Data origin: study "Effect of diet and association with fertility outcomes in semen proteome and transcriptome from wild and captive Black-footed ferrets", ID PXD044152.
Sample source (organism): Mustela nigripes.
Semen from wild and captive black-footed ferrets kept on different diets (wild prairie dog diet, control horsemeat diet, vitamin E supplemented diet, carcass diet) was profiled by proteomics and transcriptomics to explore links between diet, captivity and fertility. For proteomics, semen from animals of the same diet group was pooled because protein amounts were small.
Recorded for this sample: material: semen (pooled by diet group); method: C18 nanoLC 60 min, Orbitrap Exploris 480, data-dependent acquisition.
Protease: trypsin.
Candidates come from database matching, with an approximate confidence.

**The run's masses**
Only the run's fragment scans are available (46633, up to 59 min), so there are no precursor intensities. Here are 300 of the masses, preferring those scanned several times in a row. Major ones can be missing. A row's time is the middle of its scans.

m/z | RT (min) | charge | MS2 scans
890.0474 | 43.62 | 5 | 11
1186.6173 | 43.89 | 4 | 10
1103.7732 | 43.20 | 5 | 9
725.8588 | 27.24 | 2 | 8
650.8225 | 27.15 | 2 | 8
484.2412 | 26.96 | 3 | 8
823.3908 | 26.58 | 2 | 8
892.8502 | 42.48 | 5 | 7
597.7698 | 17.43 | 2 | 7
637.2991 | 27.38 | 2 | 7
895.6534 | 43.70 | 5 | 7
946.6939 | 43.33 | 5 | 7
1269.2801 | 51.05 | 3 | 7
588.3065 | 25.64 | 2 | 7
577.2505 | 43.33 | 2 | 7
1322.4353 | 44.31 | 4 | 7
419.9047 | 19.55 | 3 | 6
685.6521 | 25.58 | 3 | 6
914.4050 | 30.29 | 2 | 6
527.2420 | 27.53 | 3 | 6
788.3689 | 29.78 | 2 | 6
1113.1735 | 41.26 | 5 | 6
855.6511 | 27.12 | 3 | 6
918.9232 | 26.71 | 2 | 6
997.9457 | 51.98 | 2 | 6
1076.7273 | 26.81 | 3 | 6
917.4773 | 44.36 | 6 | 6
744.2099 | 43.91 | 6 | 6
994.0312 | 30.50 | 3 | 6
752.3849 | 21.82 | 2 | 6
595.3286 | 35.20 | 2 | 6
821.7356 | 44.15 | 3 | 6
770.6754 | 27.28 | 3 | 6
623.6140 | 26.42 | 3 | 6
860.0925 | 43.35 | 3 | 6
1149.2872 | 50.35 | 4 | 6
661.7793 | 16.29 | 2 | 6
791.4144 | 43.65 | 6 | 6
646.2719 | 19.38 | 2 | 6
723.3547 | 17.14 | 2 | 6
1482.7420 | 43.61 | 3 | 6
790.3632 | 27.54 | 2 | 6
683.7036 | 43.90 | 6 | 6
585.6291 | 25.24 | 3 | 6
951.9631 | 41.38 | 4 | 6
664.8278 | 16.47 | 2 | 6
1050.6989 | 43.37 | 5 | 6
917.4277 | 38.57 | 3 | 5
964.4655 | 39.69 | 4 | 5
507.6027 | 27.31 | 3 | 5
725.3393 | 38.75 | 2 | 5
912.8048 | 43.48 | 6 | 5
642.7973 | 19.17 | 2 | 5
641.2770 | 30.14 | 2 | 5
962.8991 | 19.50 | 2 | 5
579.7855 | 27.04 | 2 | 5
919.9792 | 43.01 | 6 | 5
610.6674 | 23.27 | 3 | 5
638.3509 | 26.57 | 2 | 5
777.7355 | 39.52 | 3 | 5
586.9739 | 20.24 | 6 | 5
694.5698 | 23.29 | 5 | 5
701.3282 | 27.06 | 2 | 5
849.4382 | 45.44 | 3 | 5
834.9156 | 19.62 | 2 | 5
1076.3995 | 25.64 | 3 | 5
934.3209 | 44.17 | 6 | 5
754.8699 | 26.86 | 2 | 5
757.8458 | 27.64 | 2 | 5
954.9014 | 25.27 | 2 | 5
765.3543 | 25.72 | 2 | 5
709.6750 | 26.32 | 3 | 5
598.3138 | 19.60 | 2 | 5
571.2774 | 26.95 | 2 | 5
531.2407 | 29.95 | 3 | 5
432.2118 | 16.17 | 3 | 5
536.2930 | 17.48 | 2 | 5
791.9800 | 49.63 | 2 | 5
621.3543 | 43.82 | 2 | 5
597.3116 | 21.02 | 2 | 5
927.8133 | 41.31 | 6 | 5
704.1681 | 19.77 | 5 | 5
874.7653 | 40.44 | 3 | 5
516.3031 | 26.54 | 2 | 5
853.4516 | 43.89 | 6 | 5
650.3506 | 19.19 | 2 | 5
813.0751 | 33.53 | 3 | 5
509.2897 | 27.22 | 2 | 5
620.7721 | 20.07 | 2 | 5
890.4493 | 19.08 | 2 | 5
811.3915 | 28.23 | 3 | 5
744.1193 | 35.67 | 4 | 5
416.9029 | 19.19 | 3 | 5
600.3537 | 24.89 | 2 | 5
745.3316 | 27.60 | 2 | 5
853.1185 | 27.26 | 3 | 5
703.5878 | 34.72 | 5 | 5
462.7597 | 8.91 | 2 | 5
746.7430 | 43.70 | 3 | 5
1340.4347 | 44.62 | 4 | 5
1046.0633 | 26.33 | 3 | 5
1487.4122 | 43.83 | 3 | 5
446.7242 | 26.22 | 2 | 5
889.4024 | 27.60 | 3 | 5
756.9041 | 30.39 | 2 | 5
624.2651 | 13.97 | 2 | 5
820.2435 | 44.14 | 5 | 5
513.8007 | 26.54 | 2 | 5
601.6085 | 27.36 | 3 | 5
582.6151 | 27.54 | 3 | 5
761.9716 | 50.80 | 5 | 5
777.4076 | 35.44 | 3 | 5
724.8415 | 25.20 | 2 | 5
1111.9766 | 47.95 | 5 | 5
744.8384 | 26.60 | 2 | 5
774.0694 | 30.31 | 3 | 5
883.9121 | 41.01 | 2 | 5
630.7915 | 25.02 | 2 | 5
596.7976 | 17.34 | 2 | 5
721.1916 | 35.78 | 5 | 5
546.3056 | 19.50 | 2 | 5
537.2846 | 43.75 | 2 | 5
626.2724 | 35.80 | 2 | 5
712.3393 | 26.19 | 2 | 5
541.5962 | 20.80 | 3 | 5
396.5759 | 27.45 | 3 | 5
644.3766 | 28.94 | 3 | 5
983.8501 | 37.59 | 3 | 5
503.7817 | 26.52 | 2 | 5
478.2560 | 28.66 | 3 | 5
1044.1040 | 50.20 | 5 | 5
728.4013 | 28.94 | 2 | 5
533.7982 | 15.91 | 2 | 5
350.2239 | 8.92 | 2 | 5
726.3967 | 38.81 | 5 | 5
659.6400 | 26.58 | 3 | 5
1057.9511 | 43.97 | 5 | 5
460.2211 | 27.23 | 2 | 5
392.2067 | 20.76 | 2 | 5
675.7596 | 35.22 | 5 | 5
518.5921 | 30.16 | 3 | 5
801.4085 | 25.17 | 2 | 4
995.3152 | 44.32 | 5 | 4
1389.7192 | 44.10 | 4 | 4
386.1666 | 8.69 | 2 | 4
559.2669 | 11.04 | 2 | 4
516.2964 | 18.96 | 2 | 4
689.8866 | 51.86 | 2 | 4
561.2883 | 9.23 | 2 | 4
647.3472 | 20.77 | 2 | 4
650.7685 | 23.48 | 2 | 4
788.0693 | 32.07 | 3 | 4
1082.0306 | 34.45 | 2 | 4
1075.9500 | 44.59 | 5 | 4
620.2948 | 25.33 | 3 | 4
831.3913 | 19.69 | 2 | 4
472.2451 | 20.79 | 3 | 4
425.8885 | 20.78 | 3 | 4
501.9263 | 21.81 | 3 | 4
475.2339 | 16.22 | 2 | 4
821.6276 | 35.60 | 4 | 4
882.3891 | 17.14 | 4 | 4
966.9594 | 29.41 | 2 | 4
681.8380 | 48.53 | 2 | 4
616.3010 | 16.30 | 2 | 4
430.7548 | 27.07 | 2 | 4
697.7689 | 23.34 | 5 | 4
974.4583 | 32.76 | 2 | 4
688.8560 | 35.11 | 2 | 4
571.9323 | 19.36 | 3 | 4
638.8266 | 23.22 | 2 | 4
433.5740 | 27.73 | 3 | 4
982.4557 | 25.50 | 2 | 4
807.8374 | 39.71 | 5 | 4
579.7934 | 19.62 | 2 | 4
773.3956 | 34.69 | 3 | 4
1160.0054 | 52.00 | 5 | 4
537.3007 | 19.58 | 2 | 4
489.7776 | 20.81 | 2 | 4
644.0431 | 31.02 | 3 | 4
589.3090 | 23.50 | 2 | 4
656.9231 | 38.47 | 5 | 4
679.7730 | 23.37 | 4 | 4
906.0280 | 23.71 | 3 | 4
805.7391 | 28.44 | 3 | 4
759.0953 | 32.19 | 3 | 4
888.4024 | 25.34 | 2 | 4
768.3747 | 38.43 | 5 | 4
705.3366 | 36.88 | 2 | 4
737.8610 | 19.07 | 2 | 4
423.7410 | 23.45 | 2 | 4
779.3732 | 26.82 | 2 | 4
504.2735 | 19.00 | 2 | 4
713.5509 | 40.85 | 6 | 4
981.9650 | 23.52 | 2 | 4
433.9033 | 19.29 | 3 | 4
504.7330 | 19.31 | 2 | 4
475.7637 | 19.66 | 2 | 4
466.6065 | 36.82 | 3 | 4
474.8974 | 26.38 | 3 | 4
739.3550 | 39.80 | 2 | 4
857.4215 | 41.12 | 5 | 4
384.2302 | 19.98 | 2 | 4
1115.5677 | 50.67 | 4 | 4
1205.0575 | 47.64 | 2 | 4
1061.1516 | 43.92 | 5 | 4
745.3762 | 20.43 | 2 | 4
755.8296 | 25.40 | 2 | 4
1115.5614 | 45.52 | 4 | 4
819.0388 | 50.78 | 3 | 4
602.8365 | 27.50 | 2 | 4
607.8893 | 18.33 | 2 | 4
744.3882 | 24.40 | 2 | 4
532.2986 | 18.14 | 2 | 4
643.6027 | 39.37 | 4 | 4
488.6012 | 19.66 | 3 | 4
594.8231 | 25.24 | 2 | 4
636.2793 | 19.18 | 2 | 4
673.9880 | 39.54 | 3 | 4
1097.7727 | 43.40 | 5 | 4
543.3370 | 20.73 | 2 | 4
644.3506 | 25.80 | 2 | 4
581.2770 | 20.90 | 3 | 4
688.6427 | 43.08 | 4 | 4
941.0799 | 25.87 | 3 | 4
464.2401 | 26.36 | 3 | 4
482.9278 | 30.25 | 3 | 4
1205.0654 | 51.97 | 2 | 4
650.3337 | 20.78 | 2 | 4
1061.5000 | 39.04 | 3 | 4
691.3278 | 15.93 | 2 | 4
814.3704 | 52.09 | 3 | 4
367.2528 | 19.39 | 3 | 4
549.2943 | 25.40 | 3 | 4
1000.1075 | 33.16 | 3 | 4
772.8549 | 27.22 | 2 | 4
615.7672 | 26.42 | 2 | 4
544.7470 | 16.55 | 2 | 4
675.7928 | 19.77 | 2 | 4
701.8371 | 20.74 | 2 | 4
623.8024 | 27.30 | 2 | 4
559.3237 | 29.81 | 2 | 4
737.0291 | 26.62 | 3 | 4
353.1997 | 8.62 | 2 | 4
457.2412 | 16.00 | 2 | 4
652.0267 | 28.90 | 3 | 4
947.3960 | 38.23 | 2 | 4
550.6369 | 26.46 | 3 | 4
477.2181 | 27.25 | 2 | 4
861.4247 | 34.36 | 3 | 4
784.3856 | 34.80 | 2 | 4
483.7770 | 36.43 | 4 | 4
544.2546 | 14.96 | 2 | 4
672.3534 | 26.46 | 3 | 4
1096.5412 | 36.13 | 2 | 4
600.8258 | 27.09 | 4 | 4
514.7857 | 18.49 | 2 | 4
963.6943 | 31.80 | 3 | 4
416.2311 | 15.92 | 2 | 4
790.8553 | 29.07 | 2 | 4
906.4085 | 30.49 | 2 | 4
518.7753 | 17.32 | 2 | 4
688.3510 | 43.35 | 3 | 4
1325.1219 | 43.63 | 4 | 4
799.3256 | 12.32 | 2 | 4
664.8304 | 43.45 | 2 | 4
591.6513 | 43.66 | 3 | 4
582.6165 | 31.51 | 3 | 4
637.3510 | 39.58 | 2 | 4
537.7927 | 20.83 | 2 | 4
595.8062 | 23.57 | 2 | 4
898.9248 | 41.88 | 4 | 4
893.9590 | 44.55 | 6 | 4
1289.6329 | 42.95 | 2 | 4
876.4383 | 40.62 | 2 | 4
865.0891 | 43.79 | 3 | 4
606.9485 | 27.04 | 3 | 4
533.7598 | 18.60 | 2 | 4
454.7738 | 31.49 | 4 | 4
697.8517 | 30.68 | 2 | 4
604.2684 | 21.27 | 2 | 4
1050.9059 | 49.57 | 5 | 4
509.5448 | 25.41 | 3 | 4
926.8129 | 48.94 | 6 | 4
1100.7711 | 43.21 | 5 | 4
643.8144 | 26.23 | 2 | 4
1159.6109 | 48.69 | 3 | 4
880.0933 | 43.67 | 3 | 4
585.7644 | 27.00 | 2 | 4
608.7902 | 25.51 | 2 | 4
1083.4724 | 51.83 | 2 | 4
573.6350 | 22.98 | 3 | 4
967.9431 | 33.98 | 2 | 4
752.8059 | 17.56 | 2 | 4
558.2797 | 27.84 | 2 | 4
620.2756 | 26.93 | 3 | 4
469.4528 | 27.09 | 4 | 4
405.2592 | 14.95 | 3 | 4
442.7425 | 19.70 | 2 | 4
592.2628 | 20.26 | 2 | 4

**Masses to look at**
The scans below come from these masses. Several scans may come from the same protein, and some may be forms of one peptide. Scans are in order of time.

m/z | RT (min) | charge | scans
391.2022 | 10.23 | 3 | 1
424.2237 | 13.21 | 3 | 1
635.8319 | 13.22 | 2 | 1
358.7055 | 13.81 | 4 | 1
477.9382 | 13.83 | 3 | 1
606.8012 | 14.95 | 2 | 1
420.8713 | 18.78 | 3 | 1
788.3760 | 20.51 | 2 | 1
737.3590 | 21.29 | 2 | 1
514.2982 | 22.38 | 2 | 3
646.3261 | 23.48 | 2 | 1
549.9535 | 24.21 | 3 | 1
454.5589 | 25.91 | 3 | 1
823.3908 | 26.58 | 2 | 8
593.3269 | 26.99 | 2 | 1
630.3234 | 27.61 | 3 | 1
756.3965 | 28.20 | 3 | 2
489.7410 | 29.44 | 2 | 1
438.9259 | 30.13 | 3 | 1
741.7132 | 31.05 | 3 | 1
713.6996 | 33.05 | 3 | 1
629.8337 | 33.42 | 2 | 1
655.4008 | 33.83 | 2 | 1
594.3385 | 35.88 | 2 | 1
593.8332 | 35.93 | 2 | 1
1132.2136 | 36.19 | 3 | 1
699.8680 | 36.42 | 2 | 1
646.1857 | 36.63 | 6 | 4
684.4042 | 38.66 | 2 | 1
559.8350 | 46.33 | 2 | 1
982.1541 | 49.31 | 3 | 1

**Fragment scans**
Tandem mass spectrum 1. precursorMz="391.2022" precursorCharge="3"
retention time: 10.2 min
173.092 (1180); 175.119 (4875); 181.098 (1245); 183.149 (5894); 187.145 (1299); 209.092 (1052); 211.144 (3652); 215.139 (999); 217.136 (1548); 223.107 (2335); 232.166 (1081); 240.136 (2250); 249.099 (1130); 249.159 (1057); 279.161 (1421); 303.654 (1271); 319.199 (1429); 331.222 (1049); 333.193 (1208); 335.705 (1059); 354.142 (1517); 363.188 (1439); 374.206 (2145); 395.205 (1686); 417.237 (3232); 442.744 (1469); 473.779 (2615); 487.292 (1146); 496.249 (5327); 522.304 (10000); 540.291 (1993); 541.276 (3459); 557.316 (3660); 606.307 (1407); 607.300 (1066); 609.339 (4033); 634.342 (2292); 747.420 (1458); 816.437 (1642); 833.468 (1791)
Labelled peaks: y3-H2O²⁺ at 173.09, y3 at 363.19, y8²⁺ at 442.74, y6 at 634.34, y7 at 747.42
Top candidate: ASEHLSALSEK (probable, 90%)
Source protein: Apolipoprotein A-I (APOA1, M3XYN3, Mustela putorius)

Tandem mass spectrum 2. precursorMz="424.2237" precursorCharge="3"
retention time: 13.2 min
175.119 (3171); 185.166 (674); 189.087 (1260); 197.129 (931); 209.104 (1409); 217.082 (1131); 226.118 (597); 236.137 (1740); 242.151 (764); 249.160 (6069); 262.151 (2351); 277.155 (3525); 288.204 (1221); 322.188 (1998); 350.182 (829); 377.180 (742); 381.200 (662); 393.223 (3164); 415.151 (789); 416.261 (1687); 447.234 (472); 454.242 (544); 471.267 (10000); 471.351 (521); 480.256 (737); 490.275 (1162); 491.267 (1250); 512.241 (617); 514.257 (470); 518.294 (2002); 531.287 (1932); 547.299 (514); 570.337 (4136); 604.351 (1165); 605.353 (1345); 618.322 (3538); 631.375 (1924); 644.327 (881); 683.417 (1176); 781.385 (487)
Labelled peaks: y1 at 175.12, b2 at 209.10, y2 at 288.20, b3 at 322.19, b4 at 393.22, y3 at 416.26, b5 at 490.28, y4-NH3 at 514.26, y4 at 531.29, y5 at 618.32, y6 at 781.39
Top candidate: AHLAPYSDQLR (secure, 99%)
Source protein: Apolipoprotein A-I (APOA1, M3XYN3, Mustela putorius)

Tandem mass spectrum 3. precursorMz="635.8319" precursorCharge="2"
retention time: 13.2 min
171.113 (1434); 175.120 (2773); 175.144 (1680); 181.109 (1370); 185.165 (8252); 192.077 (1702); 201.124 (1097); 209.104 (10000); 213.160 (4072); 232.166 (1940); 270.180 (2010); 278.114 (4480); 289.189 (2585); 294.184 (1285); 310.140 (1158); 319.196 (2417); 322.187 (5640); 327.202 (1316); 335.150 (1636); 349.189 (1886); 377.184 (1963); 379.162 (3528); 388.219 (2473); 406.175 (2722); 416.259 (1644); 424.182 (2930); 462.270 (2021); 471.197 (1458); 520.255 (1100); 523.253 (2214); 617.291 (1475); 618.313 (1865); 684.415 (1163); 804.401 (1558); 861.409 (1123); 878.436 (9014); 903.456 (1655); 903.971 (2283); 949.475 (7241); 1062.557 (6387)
The same neutral mass as scan 2, at another charge and at about the same time. Recurring here: scan 2's b2, b3, y1, y3 and y5.
Labelled peaks: y1 at 175.12, a2 at 181.11, b2 at 209.10, b3 at 322.19, y3 at 416.26, y5 at 618.31, y7-NH3 at 861.41, y7 at 878.44, y8 at 949.48, y9 at 1062.56
Top candidate: AHLAPYSDQLR (secure, 99%)
Source protein: Apolipoprotein A-I (APOA1, M3XYN3, Mustela putorius)

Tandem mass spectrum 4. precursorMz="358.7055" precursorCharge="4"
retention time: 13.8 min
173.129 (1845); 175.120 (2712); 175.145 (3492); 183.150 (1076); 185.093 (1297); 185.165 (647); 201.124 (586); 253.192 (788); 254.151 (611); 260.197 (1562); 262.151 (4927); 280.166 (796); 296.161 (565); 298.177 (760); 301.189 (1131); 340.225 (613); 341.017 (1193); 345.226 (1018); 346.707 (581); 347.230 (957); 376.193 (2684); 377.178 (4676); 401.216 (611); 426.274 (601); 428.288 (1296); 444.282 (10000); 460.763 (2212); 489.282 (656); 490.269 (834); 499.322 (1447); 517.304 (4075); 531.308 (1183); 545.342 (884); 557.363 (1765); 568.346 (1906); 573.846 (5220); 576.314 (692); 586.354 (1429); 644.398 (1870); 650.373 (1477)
Labelled peaks: y1 at 175.12, y7²⁺ at 460.76, y8²⁺ at 517.30, y9²⁺ at 573.85, y5 at 650.37
Top candidate: MGPLINRPHLQR (probable, 90%)
Source protein: 4-trimethylaminobutyraldehyde dehydrogenase (ALDH9A1, A0A8U0S711, Mustela putorius)

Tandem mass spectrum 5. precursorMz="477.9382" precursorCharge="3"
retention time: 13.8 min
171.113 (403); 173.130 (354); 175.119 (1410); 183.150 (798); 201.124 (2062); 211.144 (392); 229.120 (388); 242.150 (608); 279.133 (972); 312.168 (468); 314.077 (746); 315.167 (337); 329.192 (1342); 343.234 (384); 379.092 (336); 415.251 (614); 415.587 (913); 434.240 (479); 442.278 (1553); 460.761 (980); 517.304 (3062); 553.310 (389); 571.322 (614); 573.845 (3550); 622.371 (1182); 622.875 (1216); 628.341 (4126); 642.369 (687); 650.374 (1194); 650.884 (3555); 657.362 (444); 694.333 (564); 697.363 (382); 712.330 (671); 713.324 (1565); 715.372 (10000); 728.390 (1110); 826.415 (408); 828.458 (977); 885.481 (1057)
The same neutral mass as scan 4, in a different charge state and at about the same time. Recurring here: that scan's y1, y5, y7²⁺, y8²⁺ and y9²⁺.
Labelled peaks: y1 at 175.12, y10³⁺ at 415.25, y10³⁺ iso1 at 415.59, y7²⁺ at 460.76, y8²⁺ at 517.30, y9²⁺ at 573.85, y10²⁺ at 622.37, y10²⁺ iso1 at 622.88, y11-NH3²⁺ at 642.37, y5 at 650.37, y11²⁺ at 650.88
Top candidate: MGPLINRPHLQR (secure, 99%)
Source protein: 4-trimethylaminobutyraldehyde dehydrogenase (ALDH9A1, A0A8U0S711, Mustela putorius)

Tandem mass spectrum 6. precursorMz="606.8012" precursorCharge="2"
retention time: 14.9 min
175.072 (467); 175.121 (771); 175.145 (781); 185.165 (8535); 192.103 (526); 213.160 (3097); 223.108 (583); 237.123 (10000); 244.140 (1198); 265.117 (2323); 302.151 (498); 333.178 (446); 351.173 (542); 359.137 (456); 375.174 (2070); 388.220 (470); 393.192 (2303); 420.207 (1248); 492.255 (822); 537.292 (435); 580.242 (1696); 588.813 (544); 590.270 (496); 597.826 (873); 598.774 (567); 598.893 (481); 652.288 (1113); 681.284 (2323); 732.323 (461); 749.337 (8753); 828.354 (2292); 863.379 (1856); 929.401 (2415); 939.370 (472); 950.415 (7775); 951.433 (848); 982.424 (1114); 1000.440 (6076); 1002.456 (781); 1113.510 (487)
Labelled peaks: a2 at 185.17, b2 at 213.16, y3 at 333.18, y4 at 420.21, y5 at 580.24, y6 at 681.28, y7 at 828.35, y8 at 929.40, y9-H2O at 982.42, y9 at 1000.44, y10 at 1113.51
Top candidate: VIATFTC[+57.0215]SGEK (secure, 99%)
Source protein: 4-trimethylaminobutyraldehyde dehydrogenase (ALDH9A1, A0A8U0S711, Mustela putorius)

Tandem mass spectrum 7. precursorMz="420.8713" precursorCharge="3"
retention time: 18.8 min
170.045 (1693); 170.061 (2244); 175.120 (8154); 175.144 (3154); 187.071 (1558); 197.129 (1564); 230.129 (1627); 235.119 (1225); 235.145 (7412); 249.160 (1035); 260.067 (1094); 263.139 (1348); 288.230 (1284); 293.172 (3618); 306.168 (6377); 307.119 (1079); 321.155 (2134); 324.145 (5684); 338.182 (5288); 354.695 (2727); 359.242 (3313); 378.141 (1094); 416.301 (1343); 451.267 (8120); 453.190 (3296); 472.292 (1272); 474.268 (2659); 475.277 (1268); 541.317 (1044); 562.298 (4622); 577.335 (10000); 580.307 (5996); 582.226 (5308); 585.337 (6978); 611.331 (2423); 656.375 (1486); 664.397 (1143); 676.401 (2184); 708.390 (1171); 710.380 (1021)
Labelled peaks: y1 at 175.12, y2-NH3 at 321.16, b2 at 324.15, y2 at 338.18, y3 at 451.27, b3 at 453.19, y4-H2O at 562.30, y4 at 580.31, b4 at 582.23
Top candidate: WHEEVELYR (secure, 99%)
Source protein: Apolipoprotein A-I (APOA1, M3XYN3, Mustela putorius)

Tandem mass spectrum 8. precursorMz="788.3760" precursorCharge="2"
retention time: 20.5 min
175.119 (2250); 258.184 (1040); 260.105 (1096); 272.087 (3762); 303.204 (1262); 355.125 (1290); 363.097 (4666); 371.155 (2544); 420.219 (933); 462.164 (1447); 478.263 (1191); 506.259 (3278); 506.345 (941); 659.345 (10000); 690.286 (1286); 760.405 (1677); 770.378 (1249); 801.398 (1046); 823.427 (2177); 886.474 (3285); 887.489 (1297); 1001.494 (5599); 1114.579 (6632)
Labelled peaks: y1 at 175.12, int C[+57.0215]V at 260.11, b3 at 363.10, y4 at 420.22, b4 at 462.16, y7 at 659.35, y8-NH3 at 770.38, y9 at 886.47, y10 at 1001.49, y11 at 1114.58
Top candidate: SDC[+57.0215]VLDVQPAASTGR (secure, 99%)
Source protein: Uncharacterized protein LOC101675993 (LOC101675993, A0A8U0S2K1, Mustela putorius)

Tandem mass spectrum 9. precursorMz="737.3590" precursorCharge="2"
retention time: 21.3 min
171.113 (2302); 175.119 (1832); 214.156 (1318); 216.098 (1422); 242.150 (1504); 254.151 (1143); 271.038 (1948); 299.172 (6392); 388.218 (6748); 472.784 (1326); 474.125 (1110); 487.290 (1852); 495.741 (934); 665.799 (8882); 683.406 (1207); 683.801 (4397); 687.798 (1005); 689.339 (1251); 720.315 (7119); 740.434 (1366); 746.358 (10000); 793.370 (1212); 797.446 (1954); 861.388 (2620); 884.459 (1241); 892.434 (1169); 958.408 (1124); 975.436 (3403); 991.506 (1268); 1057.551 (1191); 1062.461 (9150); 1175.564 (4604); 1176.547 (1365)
Labelled peaks: b2 at 171.11, y1 at 175.12, int IQ-CO at 214.16, int IQ at 242.15, b3 at 299.17, y6 at 689.34, y7 at 746.36, y8 at 861.39, y9-NH3 at 958.41, y9 at 975.44, y10 at 1062.46, y11 at 1175.56
Top candidate: GIQISNN[+0.9840]GPC[+57.0215]LGSR (secure, 99%)
Source protein: Long-chain-fatty-acid--CoA ligase (ACSL1, M3YI61, Mustela putorius)

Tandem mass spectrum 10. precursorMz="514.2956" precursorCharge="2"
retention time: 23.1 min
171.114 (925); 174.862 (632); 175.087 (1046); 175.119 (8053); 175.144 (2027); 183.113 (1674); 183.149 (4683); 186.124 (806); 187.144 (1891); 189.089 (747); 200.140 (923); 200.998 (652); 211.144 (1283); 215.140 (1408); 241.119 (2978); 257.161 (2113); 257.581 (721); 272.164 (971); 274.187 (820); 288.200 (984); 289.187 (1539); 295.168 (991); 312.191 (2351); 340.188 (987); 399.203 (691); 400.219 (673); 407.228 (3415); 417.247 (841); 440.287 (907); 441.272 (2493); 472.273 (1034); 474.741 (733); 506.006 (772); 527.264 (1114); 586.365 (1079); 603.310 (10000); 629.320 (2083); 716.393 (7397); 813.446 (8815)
Labelled peaks: int LG at 171.11, y1 at 175.12, int PL-CO at 183.15, a2 at 187.14, int PL at 211.14, b2 at 215.14, y2 at 288.20, b3 at 312.19, y3-NH3 at 400.22, y7²⁺ at 407.23, y3 at 417.25, y5 at 603.31, y6 at 716.39, y7 at 813.45
Top candidate: LTPLGEELR (probable, 85%)
Source protein: Apolipoprotein A-I (APOA1, M3XYN3, Mustela putorius)

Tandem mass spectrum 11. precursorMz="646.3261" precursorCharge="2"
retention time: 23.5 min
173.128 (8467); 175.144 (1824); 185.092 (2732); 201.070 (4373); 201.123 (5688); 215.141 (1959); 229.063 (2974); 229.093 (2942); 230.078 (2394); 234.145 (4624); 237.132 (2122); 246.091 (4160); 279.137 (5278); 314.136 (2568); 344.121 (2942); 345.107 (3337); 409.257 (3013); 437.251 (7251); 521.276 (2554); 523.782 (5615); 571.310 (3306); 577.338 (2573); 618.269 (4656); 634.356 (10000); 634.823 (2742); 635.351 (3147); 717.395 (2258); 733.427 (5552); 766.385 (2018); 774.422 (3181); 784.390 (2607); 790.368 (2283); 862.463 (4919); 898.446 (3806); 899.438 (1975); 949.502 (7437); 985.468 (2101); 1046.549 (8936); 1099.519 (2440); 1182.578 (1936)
Labelled peaks: b2-NH3 at 229.06, y2 at 234.15, b2 at 246.09, int PSE at 314.14, y10²⁺ at 523.78, y5 at 577.34, y6 at 634.36, y7 at 733.43, y8 at 862.46, y9 at 949.50, y10 at 1046.55
Top candidate: MNPSEVGPFVSK (probable, 90%)
Source protein: Methylglutaconyl-CoA hydratase, mitochondrial isoform X1 (AUH, A0A8U0V4X8, Mustela putorius)

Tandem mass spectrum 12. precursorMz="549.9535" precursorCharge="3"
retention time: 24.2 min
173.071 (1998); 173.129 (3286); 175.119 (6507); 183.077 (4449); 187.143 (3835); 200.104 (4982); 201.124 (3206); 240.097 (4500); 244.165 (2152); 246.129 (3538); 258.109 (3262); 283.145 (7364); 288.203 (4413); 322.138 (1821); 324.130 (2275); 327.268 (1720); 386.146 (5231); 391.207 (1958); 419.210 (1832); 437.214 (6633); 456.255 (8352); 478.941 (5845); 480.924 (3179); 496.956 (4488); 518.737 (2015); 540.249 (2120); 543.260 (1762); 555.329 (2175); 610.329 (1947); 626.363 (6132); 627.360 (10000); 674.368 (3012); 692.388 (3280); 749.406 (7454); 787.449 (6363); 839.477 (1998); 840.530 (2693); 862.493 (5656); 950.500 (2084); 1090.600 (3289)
Labelled peaks: y1 at 175.12, b2-NH3 at 183.08, b2 at 200.10, y4 at 456.26, b6-H2O at 540.25, y5 at 555.33, y11²⁺ at 610.33, y6-H2O at 674.37, y6 at 692.39, y7 at 749.41, y8 at 862.49, y10 at 1090.60
Top candidate: AQAGTEDILGHVPSPR (secure, 99%)
Source protein: Proline-rich acidic protein 1 (PRAP1, A0A8U0URG7, Mustela putorius)

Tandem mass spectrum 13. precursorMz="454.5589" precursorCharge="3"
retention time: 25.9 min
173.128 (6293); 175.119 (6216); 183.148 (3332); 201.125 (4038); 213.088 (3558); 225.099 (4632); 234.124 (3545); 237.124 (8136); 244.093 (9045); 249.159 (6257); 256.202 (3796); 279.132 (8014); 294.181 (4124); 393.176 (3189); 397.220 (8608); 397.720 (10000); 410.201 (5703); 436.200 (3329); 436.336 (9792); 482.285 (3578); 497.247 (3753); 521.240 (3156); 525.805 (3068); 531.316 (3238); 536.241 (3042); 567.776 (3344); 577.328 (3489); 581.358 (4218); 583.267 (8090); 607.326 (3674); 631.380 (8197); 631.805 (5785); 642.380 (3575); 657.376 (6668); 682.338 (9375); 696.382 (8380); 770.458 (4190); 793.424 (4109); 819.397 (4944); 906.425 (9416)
Labelled peaks: y1 at 175.12, int GAD at 244.09, y6²⁺ at 410.20, y3 at 436.20, y9²⁺ at 567.78, y4 at 583.27, y11²⁺ at 631.81, y5 at 682.34, y6 at 819.40, y7 at 906.43
Top candidate: VGADLSHVFC[+57.0215]TR (secure, 99%)
Source protein: ATP-dependent (S)-NAD(P)H-hydrate dehydratase (NAXD, A0A8U0S6B2, Mustela putorius)

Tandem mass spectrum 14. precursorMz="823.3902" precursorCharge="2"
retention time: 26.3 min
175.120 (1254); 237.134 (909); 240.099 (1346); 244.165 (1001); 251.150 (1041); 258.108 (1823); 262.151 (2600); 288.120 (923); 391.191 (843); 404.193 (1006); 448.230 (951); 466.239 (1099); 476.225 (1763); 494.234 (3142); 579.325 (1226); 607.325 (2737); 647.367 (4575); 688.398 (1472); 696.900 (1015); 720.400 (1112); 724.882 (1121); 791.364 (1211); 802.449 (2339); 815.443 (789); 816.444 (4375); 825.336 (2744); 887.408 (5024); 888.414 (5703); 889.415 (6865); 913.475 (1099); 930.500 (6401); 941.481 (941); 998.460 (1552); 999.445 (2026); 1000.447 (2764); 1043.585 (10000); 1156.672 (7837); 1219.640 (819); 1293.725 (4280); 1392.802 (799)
Labelled peaks: none
Top candidate: unassigned

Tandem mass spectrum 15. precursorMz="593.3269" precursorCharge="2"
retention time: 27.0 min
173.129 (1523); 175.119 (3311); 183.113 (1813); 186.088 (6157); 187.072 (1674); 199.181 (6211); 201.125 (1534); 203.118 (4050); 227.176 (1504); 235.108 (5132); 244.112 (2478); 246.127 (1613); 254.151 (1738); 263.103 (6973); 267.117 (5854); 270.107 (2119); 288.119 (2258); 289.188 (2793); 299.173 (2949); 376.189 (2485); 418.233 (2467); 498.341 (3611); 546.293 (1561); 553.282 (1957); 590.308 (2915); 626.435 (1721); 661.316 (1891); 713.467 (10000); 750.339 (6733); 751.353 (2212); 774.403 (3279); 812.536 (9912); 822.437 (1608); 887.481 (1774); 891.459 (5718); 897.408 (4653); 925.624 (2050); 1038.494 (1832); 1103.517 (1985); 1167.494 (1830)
Labelled peaks: b2 at 186.09, b3 at 299.17, y5 at 546.29, y6 at 661.32, y7 at 774.40, y8 at 887.48
Top candidate: ANLLLDGVENK (probable, 90%)
Source protein: Long-chain-fatty-acid--CoA ligase (ACSL1, M3YI61, Mustela putorius)

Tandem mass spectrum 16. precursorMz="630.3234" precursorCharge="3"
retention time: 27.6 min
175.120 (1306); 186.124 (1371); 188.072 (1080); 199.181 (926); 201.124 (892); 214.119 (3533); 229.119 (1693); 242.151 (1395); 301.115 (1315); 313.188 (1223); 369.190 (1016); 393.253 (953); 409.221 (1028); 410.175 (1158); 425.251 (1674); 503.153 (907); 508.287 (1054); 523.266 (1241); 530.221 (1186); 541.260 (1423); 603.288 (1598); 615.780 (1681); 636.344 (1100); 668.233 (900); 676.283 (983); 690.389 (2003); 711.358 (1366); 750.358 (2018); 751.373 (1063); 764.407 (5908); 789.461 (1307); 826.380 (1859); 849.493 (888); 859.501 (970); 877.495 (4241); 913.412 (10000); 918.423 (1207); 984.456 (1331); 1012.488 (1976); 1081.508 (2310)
Labelled peaks: b3 at 242.15, y3 at 393.25, int ITHG at 409.22, y6 at 711.36, b8 at 764.41, y7 at 826.38, b9 at 877.50, y8 at 913.41, y9 at 1012.49
Top candidate: GALITHGNIVSDC[+57.0215]SAFVK (probable, 90%)
Source protein: Long-chain-fatty-acid--CoA ligase (ACSL1, M3YI61, Mustela putorius)

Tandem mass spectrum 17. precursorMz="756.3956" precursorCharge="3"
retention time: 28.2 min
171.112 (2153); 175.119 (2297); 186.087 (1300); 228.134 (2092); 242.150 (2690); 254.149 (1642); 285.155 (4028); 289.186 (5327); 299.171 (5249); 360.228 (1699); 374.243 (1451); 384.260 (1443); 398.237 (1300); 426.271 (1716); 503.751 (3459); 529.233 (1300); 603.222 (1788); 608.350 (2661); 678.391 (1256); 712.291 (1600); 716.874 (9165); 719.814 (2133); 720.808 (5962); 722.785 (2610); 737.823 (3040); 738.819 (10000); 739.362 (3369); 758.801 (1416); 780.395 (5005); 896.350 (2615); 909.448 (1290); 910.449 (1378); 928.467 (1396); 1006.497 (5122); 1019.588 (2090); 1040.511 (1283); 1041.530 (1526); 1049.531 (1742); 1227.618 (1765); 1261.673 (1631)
Labelled peaks: b2 at 171.11, b3 at 228.13, y9²⁺ at 503.75, y5 at 608.35, b7 at 678.39, y7 at 780.40, y8 at 909.45, y8 iso1 at 910.45, y9 at 1006.50, b10 at 1019.59
Top candidate: AVGLISHVLEQNPEGDAAYRK (probable, 90%)
Source protein: Methylglutaconyl-CoA hydratase, mitochondrial isoform X1 (AUH, A0A8U0V4X8, Mustela putorius)

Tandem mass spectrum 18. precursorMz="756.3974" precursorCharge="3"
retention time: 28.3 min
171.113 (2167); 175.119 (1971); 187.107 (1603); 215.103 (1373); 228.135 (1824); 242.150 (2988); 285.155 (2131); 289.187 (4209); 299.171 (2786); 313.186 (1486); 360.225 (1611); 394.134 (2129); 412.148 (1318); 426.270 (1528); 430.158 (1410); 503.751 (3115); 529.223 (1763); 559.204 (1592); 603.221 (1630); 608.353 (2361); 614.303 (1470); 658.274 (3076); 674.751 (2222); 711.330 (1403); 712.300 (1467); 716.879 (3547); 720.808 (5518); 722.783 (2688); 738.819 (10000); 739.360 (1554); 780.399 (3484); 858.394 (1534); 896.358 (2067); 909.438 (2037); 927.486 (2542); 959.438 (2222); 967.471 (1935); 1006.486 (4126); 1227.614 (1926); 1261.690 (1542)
Same precursor as scan 17 and at about the same time. Shared peaks include that scan's b2, b3, y5, y7, y8, y9 and y9²⁺.
Labelled peaks: b2 at 171.11, b3 at 228.14, y9²⁺ at 503.75, y5 at 608.35, y7 at 780.40, y8 at 909.44, y9 at 1006.49, b12 at 1261.69
Top candidate: AVGLISHVLEQNPEGDAAYRK (probable, 90%)
Source protein: Methylglutaconyl-CoA hydratase, mitochondrial isoform X1 (AUH, A0A8U0V4X8, Mustela putorius)

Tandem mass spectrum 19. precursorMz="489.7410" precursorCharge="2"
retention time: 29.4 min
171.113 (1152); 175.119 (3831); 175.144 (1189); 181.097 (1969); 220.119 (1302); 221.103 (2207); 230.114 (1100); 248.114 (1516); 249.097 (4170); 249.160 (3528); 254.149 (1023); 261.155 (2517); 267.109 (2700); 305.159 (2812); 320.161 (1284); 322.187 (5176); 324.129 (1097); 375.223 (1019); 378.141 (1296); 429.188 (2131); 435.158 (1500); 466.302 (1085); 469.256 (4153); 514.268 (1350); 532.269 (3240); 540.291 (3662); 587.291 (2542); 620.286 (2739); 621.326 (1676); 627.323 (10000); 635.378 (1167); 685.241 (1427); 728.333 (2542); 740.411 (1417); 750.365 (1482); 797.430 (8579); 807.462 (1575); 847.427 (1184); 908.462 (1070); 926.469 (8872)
Labelled peaks: y1 at 175.12, y2-NH3 at 305.16, y2 at 322.19, y5 at 621.33, y6 at 750.37, y7 at 847.43
Top candidate: MPELADFR (secure, 99%)
Source protein: Long-chain-fatty-acid--CoA ligase (ACSL1, M3YI61, Mustela putorius)
Another precursor seems to contribute: IYQHEGISAFFR (3+, m/z 489.92): y3 at 469.26, y4 at 540.29, y5 at 627.32, b6 at 728.33, y7 at 797.43, y8 at 926.47

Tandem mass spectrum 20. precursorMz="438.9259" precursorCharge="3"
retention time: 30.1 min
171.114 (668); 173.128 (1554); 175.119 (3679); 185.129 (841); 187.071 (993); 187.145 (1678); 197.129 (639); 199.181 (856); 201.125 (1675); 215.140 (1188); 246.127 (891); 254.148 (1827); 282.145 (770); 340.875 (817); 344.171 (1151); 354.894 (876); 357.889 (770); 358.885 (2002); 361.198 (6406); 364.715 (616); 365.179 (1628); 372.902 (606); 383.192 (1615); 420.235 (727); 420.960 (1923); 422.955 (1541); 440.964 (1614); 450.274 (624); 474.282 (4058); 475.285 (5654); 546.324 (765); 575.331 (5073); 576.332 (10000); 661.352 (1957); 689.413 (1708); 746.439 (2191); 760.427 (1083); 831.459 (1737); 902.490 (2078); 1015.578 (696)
Labelled peaks: y5 at 546.32, y6 at 661.35, y7 at 760.43, y8 at 831.46, y9 at 902.49, y10 at 1015.58
Top candidate: VSLLAAVDEAAKK (probable, 90%)
Source protein: Apolipoprotein A-I (APOA1, M3XYN3, Mustela putorius)

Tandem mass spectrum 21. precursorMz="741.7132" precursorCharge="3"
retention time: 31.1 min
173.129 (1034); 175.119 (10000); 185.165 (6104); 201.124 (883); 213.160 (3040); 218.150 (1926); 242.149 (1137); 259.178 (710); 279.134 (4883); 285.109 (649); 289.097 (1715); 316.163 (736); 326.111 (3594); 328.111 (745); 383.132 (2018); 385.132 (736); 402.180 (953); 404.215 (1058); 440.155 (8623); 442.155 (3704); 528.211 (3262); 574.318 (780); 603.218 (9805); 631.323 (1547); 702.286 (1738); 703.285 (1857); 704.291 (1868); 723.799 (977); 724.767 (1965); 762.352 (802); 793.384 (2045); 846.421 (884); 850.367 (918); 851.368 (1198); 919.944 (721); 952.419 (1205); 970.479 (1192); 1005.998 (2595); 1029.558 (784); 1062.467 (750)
Labelled peaks: a2 at 185.17, y2-NH3 at 201.12, b2 at 213.16, y2 at 218.15, int AVA at 242.15, y4 at 404.22, y6 at 574.32, b7 at 793.38, y16²⁺ at 846.42, y17²⁺ at 919.94, y18²⁺ at 970.48, y19²⁺ at 1006.00, y10 at 1029.56
Top candidate: VIATFTC[+57.0215]SGEKEVNLAVADAK (probable, 90%)
Source protein: 4-trimethylaminobutyraldehyde dehydrogenase (ALDH9A1, A0A8U0S711, Mustela putorius)

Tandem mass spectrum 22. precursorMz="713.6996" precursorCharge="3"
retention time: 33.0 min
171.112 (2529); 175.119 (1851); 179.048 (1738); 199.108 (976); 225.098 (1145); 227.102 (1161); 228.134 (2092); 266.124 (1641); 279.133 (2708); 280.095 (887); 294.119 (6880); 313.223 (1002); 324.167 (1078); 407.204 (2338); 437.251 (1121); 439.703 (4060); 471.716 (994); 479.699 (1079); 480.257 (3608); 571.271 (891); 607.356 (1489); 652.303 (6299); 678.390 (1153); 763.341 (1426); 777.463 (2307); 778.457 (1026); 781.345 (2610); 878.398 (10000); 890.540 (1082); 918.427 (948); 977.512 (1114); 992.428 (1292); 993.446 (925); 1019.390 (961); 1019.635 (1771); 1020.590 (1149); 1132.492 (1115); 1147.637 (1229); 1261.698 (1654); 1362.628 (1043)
Relative to scan 17, the neutral mass is about 128.09 Da lighter. Shared peaks include scan 17's b2, b3 and b7. Shifted by that mass, divided by the ion's charge: that scan's y5 to 480.26 (y4 here), y7 to 652.30 (y6 here), y8 to 781.35 (y7 here), y9 to 878.40 (y8 here), y9²⁺ to 439.70 (y8²⁺ here).
Labelled peaks: b2 at 171.11, y1 at 175.12, int PE-CO at 199.11, int SH at 225.10, int PE at 227.10, b3 at 228.13, int SHV at 324.17, int ISHV at 437.25, y8²⁺ at 439.70, y4 at 480.26, y6 at 652.30, b7 at 678.39, y7-H2O at 763.34, b8 at 777.46, y7 at 781.35, y8 at 878.40, b9 at 890.54, y9 at 992.43, b11 at 1147.64, b12 at 1261.70, y12 at 1362.63
Top candidate: AVGLISHVLEQNPEGDAAYR (secure, 99%)
Source protein: Methylglutaconyl-CoA hydratase, mitochondrial isoform X1 (AUH, A0A8U0V4X8, Mustela putorius)

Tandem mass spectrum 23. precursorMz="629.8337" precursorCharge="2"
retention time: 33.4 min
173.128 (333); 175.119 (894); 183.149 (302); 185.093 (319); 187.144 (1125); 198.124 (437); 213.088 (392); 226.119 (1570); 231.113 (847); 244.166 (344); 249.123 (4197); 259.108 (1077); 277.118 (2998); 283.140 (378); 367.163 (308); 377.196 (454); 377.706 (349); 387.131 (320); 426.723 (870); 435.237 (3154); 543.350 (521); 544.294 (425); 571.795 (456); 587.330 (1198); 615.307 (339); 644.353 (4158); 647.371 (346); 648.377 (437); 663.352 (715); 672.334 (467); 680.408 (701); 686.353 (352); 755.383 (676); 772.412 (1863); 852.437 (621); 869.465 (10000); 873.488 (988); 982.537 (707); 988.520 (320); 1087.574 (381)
Labelled peaks: y1 at 175.12, int PQ-CO at 198.12, int PQ at 226.12, a2 at 249.12, b2-H2O at 259.11, b2 at 277.12, int PQG at 283.14, y3 at 377.20, y8-NH3²⁺ at 426.72, y8²⁺ at 435.24, y5 at 587.33, b5 at 615.31, y6 at 644.35, b6 at 672.33, y7-NH3 at 755.38, y7 at 772.41, y8-NH3 at 852.44, y8 at 869.47
Top candidate: EFLPQGPIAMR (secure, 99%)
Source protein: Methylglutaconyl-CoA hydratase, mitochondrial isoform X1 (AUH, A0A8U0V4X8, Mustela putorius)

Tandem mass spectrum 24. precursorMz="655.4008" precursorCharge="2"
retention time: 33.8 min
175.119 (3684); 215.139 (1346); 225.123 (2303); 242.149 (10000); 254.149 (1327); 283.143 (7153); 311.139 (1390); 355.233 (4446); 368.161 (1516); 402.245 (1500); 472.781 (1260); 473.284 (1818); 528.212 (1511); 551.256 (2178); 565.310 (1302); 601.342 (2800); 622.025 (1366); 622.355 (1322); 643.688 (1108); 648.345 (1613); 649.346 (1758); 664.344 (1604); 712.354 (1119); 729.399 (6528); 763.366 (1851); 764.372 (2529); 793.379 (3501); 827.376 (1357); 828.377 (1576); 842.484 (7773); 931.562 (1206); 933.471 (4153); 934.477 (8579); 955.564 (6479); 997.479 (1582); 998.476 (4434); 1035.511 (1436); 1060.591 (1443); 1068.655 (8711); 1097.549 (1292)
Labelled peaks: y1 at 175.12, b2-NH3 at 225.12, b2 at 242.15, b3 at 355.23, y4 at 473.28, y5 at 601.34, y6 at 729.40, y7 at 842.48, y8 at 955.56, y9 at 1068.66
Top candidate: LQLLLQQVQAR (secure, 99%)
Source protein: Uncharacterized protein LOC101675993 (LOC101675993, A0A8U0S2K1, Mustela putorius)
Another precursor seems to contribute: FYGLDM[+15.9949]YGGLR (2+, m/z 654.31): b2 at 311.14, b3 at 368.16, y4 at 402.25, y5 at 565.31, y7 at 827.38, y9 at 997.48

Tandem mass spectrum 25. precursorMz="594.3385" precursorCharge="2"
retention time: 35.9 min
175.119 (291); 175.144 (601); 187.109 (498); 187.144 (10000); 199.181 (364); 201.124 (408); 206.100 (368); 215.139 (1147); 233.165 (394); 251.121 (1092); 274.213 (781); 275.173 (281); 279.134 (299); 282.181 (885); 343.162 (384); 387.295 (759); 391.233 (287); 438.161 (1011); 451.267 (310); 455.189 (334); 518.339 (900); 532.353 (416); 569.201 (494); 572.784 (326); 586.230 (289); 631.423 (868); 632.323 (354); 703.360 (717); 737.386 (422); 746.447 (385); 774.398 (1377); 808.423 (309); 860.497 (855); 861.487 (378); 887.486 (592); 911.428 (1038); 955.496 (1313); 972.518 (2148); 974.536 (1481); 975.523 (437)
Labelled peaks: b2 at 187.11, y2-NH3 at 201.12, b3-H2O at 282.18, y6 at 632.32, y7 at 703.36, y8 at 774.40, y9 at 887.49
Top candidate: VSLLAAVDEAAK as its M+1 isotope (probable, 90%)
Source protein: Apolipoprotein A-I (APOA1, M3XYN3, Mustela putorius)

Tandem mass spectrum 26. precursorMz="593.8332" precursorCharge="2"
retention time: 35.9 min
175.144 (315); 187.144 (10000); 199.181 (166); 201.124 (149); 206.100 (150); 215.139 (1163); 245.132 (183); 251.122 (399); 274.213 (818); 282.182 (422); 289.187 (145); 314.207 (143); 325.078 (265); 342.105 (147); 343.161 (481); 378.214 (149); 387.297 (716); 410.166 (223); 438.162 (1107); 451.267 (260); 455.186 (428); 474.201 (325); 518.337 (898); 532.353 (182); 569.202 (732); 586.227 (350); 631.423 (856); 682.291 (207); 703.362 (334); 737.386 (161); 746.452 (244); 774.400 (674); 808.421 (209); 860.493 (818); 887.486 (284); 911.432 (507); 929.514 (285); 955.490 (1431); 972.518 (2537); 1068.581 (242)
Relative to scan 20, this peptide measures about 128.10 Da lighter. Shifted by that mass: that scan's y8 to 703.36 (y7 here), y9 to 774.40 (y8 here), y10 to 887.49 (y9 here).
Labelled peaks: y2-NH3 at 201.12, b3-H2O at 282.18, y3 at 289.19, y7 at 703.36, y8 at 774.40, y9 at 887.49
Top candidate: VSLLAAVDEAAK (probable, 90%)
Source protein: Apolipoprotein A-I (APOA1, M3XYN3, Mustela putorius)

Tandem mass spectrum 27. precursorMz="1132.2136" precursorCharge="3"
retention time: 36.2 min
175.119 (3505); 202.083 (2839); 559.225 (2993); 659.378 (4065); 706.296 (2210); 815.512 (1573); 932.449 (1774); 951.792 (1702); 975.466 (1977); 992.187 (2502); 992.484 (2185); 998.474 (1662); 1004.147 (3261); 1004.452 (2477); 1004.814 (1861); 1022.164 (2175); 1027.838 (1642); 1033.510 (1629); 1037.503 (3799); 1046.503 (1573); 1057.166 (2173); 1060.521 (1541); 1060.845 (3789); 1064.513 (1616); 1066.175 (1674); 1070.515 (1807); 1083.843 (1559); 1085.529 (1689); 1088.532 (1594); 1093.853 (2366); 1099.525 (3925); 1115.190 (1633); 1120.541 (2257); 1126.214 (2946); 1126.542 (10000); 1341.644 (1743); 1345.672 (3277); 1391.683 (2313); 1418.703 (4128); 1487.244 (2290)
Labelled peaks: none
Top candidate: unidentified

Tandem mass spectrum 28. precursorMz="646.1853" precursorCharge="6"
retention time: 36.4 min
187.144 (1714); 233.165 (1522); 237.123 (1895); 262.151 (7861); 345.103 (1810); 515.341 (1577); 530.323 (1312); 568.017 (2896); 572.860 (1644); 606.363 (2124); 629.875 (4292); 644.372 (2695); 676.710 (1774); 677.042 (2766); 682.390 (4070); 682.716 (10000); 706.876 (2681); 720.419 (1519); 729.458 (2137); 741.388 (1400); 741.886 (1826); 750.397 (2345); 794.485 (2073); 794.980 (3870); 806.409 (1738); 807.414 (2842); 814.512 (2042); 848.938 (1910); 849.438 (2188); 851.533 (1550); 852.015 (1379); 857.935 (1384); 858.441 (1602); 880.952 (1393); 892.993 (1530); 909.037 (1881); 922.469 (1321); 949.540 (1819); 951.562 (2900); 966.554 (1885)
Labelled peaks: none
Top candidate: no confident match

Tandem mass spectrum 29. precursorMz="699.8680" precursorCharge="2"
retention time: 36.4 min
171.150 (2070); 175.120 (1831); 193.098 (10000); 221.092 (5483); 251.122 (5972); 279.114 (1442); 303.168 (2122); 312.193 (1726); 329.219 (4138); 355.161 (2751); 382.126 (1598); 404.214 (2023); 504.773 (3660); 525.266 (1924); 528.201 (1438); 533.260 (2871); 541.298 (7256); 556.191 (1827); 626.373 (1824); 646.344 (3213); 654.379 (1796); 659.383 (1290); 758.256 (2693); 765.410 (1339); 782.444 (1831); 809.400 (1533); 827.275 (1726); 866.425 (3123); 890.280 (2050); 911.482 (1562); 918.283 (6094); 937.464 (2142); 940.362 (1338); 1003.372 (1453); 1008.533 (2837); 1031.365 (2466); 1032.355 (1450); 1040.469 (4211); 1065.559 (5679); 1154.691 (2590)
Labelled peaks: none
Top candidate: no peptide assigned

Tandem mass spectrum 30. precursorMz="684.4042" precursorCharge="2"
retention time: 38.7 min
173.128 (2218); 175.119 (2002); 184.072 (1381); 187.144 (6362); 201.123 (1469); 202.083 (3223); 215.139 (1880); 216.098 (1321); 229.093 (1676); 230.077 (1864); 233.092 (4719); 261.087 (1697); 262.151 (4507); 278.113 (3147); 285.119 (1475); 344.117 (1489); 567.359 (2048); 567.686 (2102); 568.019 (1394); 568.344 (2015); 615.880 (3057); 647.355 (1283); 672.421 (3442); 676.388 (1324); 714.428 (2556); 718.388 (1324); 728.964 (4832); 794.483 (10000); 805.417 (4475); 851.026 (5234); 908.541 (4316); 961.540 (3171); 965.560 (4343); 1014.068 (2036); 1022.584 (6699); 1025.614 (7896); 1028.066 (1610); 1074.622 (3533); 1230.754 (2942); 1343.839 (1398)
Labelled peaks: y1 at 175.12, a2 at 187.14, b2 at 215.14, y5 at 567.36, y6 at 714.43, y9 at 1025.61
Top candidate: TLQPTIFPVVPR (probable, 90%)
Source protein: Long-chain-fatty-acid--CoA ligase (ACSL1, M3YI61, Mustela putorius)

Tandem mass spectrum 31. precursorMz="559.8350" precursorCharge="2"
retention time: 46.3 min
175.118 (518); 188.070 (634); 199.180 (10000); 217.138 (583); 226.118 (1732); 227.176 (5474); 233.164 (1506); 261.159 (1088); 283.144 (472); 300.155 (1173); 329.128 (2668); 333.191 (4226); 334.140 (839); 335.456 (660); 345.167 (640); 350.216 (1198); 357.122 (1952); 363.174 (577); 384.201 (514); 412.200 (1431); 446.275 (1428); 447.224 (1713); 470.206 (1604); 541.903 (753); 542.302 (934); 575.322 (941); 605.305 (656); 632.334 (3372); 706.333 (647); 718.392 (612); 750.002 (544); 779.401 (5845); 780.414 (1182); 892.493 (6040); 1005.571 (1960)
Labelled peaks: a2 at 199.18, b2 at 227.18, int LF-CO at 233.16, int LF at 261.16, int GEL at 300.16, y2 at 333.19, int FGE at 334.14, y3 at 446.28, int LFGE at 447.22, y4 at 575.32, y5 at 632.33, y6 at 779.40, y7 at 892.49, y8 at 1005.57
Top candidate: ILLFGELWK (secure, 99%)
Source protein: Uncharacterized protein LOC101675993 (LOC101675993, A0A8U0S2K1, Mustela putorius)

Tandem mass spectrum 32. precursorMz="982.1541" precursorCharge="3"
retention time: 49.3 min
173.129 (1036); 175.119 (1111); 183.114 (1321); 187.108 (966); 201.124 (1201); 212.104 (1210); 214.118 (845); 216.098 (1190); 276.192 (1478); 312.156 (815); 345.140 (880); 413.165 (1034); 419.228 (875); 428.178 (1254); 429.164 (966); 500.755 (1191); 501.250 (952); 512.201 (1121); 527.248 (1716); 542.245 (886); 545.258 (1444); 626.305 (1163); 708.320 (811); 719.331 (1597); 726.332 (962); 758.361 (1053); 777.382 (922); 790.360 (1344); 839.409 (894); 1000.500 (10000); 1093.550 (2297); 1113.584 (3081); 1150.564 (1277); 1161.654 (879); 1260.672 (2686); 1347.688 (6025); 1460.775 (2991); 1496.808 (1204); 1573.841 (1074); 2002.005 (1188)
Labelled peaks: a2 at 173.13, y1 at 175.12, b2-H2O at 183.11, b2 at 201.12, int NP at 212.10, int VN at 214.12, int NT at 216.10, b3-H2O at 312.16, int TEN at 345.14, int PDDT at 429.16, y8²⁺ at 500.76, int PSPDD at 512.20, b5-H2O at 527.25, int PDDTL at 542.25, b5 at 545.26, b6-H2O at 626.31, y5 at 719.33, b7 at 758.36, y6 at 790.36, y8 at 1000.50, y19²⁺ at 1093.55, y9 at 1113.58, y20²⁺ at 1150.56, y10 at 1260.67, y11 at 1347.69, y12 at 1460.78, y13 at 1573.84, y17 at 2002.01
Top candidate: VTENTVNPSPDDTLISFLPLAHMFER as its M+1 isotope (secure, 98%)
Source protein: Long-chain-fatty-acid--CoA ligase (ACSL1, M3YI61, Mustela putorius)

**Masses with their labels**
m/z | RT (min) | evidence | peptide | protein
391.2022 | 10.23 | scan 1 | ASEHLSALSEK | APOA1
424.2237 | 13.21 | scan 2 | AHLAPYSDQLR | APOA1
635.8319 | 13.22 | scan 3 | AHLAPYSDQLR | APOA1
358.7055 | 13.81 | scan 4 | MGPLINRPHLQR | ALDH9A1
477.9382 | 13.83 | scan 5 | MGPLINRPHLQR | ALDH9A1
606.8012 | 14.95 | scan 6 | VIATFTC[+57.0215]SGEK | ALDH9A1
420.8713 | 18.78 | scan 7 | WHEEVELYR | APOA1
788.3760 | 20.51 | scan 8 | SDC[+57.0215]VLDVQPAASTGR | Uncharacterized protein LOC101675993 (A0A8U0S2K1)
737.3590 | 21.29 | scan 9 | GIQISNN[+0.9840]GPC[+57.0215]LGSR | ACSL1
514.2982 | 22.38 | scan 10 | LTPLGEELR | APOA1
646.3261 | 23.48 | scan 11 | MNPSEVGPFVSK | AUH
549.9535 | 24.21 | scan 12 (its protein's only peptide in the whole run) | AQAGTEDILGHVPSPR | PRAP1 (rests on one peptide)
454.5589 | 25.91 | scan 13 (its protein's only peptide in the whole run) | VGADLSHVFC[+57.0215]TR | NAXD (rests on one peptide)
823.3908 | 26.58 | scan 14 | unknown | -
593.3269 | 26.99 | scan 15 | ANLLLDGVENK | ACSL1
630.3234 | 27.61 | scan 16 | GALITHGNIVSDC[+57.0215]SAFVK | ACSL1
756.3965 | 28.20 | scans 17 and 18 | AVGLISHVLEQNPEGDAAYRK | AUH
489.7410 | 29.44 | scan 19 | MPELADFR | ACSL1
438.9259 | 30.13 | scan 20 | VSLLAAVDEAAKK | APOA1
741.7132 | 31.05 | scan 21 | VIATFTC[+57.0215]SGEKEVNLAVADAK | ALDH9A1
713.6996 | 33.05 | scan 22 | AVGLISHVLEQNPEGDAAYR | AUH
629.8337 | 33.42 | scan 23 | EFLPQGPIAMR | AUH
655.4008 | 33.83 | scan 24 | LQLLLQQVQAR | Uncharacterized protein LOC101675993 (A0A8U0S2K1)
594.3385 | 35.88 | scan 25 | VSLLAAVDEAAK as its M+1 isotope | APOA1
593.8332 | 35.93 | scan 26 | VSLLAAVDEAAK | APOA1
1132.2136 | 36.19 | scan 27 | unknown | -
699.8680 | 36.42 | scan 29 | unknown | -
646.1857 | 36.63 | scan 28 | unknown | -
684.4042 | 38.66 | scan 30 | TLQPTIFPVVPR | ACSL1
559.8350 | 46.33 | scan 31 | ILLFGELWK | Uncharacterized protein LOC101675993 (A0A8U0S2K1)
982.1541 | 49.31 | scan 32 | VTENTVNPSPDDTLISFLPLAHMFER as its M+1 isotope | ACSL1

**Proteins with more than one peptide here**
- Scans 1, 2, 3, 7, 10, 20, 25 and 26: 6 peptides of Apolipoprotein A-I (APOA1, M3XYN3, Mustela putorius). These scans cover residues 131-139, 164-172, 184-194, 219-229 and 250-262 of its 266 residues.
- Scans 4, 5, 6 and 21: 3 peptides of 4-trimethylaminobutyraldehyde dehydrogenase (ALDH9A1, A0A8U0S711, Mustela putorius). These scans cover residues 63-83 and 351-362 of its 518 residues.
- Scans 8, 24 and 31: 3 peptides of Uncharacterized protein LOC101675993 (LOC101675993, A0A8U0S2K1, Mustela putorius). These scans cover residues 33-41, 171-181 and 235-249 of its 305 residues.
- Scans 9, 15, 16, 19, 30 and 32: 6 peptides of Long-chain-fatty-acid--CoA ligase (ACSL1, M3YI61, Mustela putorius). These scans cover residues 12-19, 99-112, 206-216, 285-328 and 383-394 of its 724 residues.
- Scans 11, 17, 18, 22 and 23: 4 peptides of Methylglutaconyl-CoA hydratase, mitochondrial isoform X1 (AUH, A0A8U0V4X8, Mustela putorius). These scans cover residues 149-160, 250-270 and 277-287 of its 339 residues.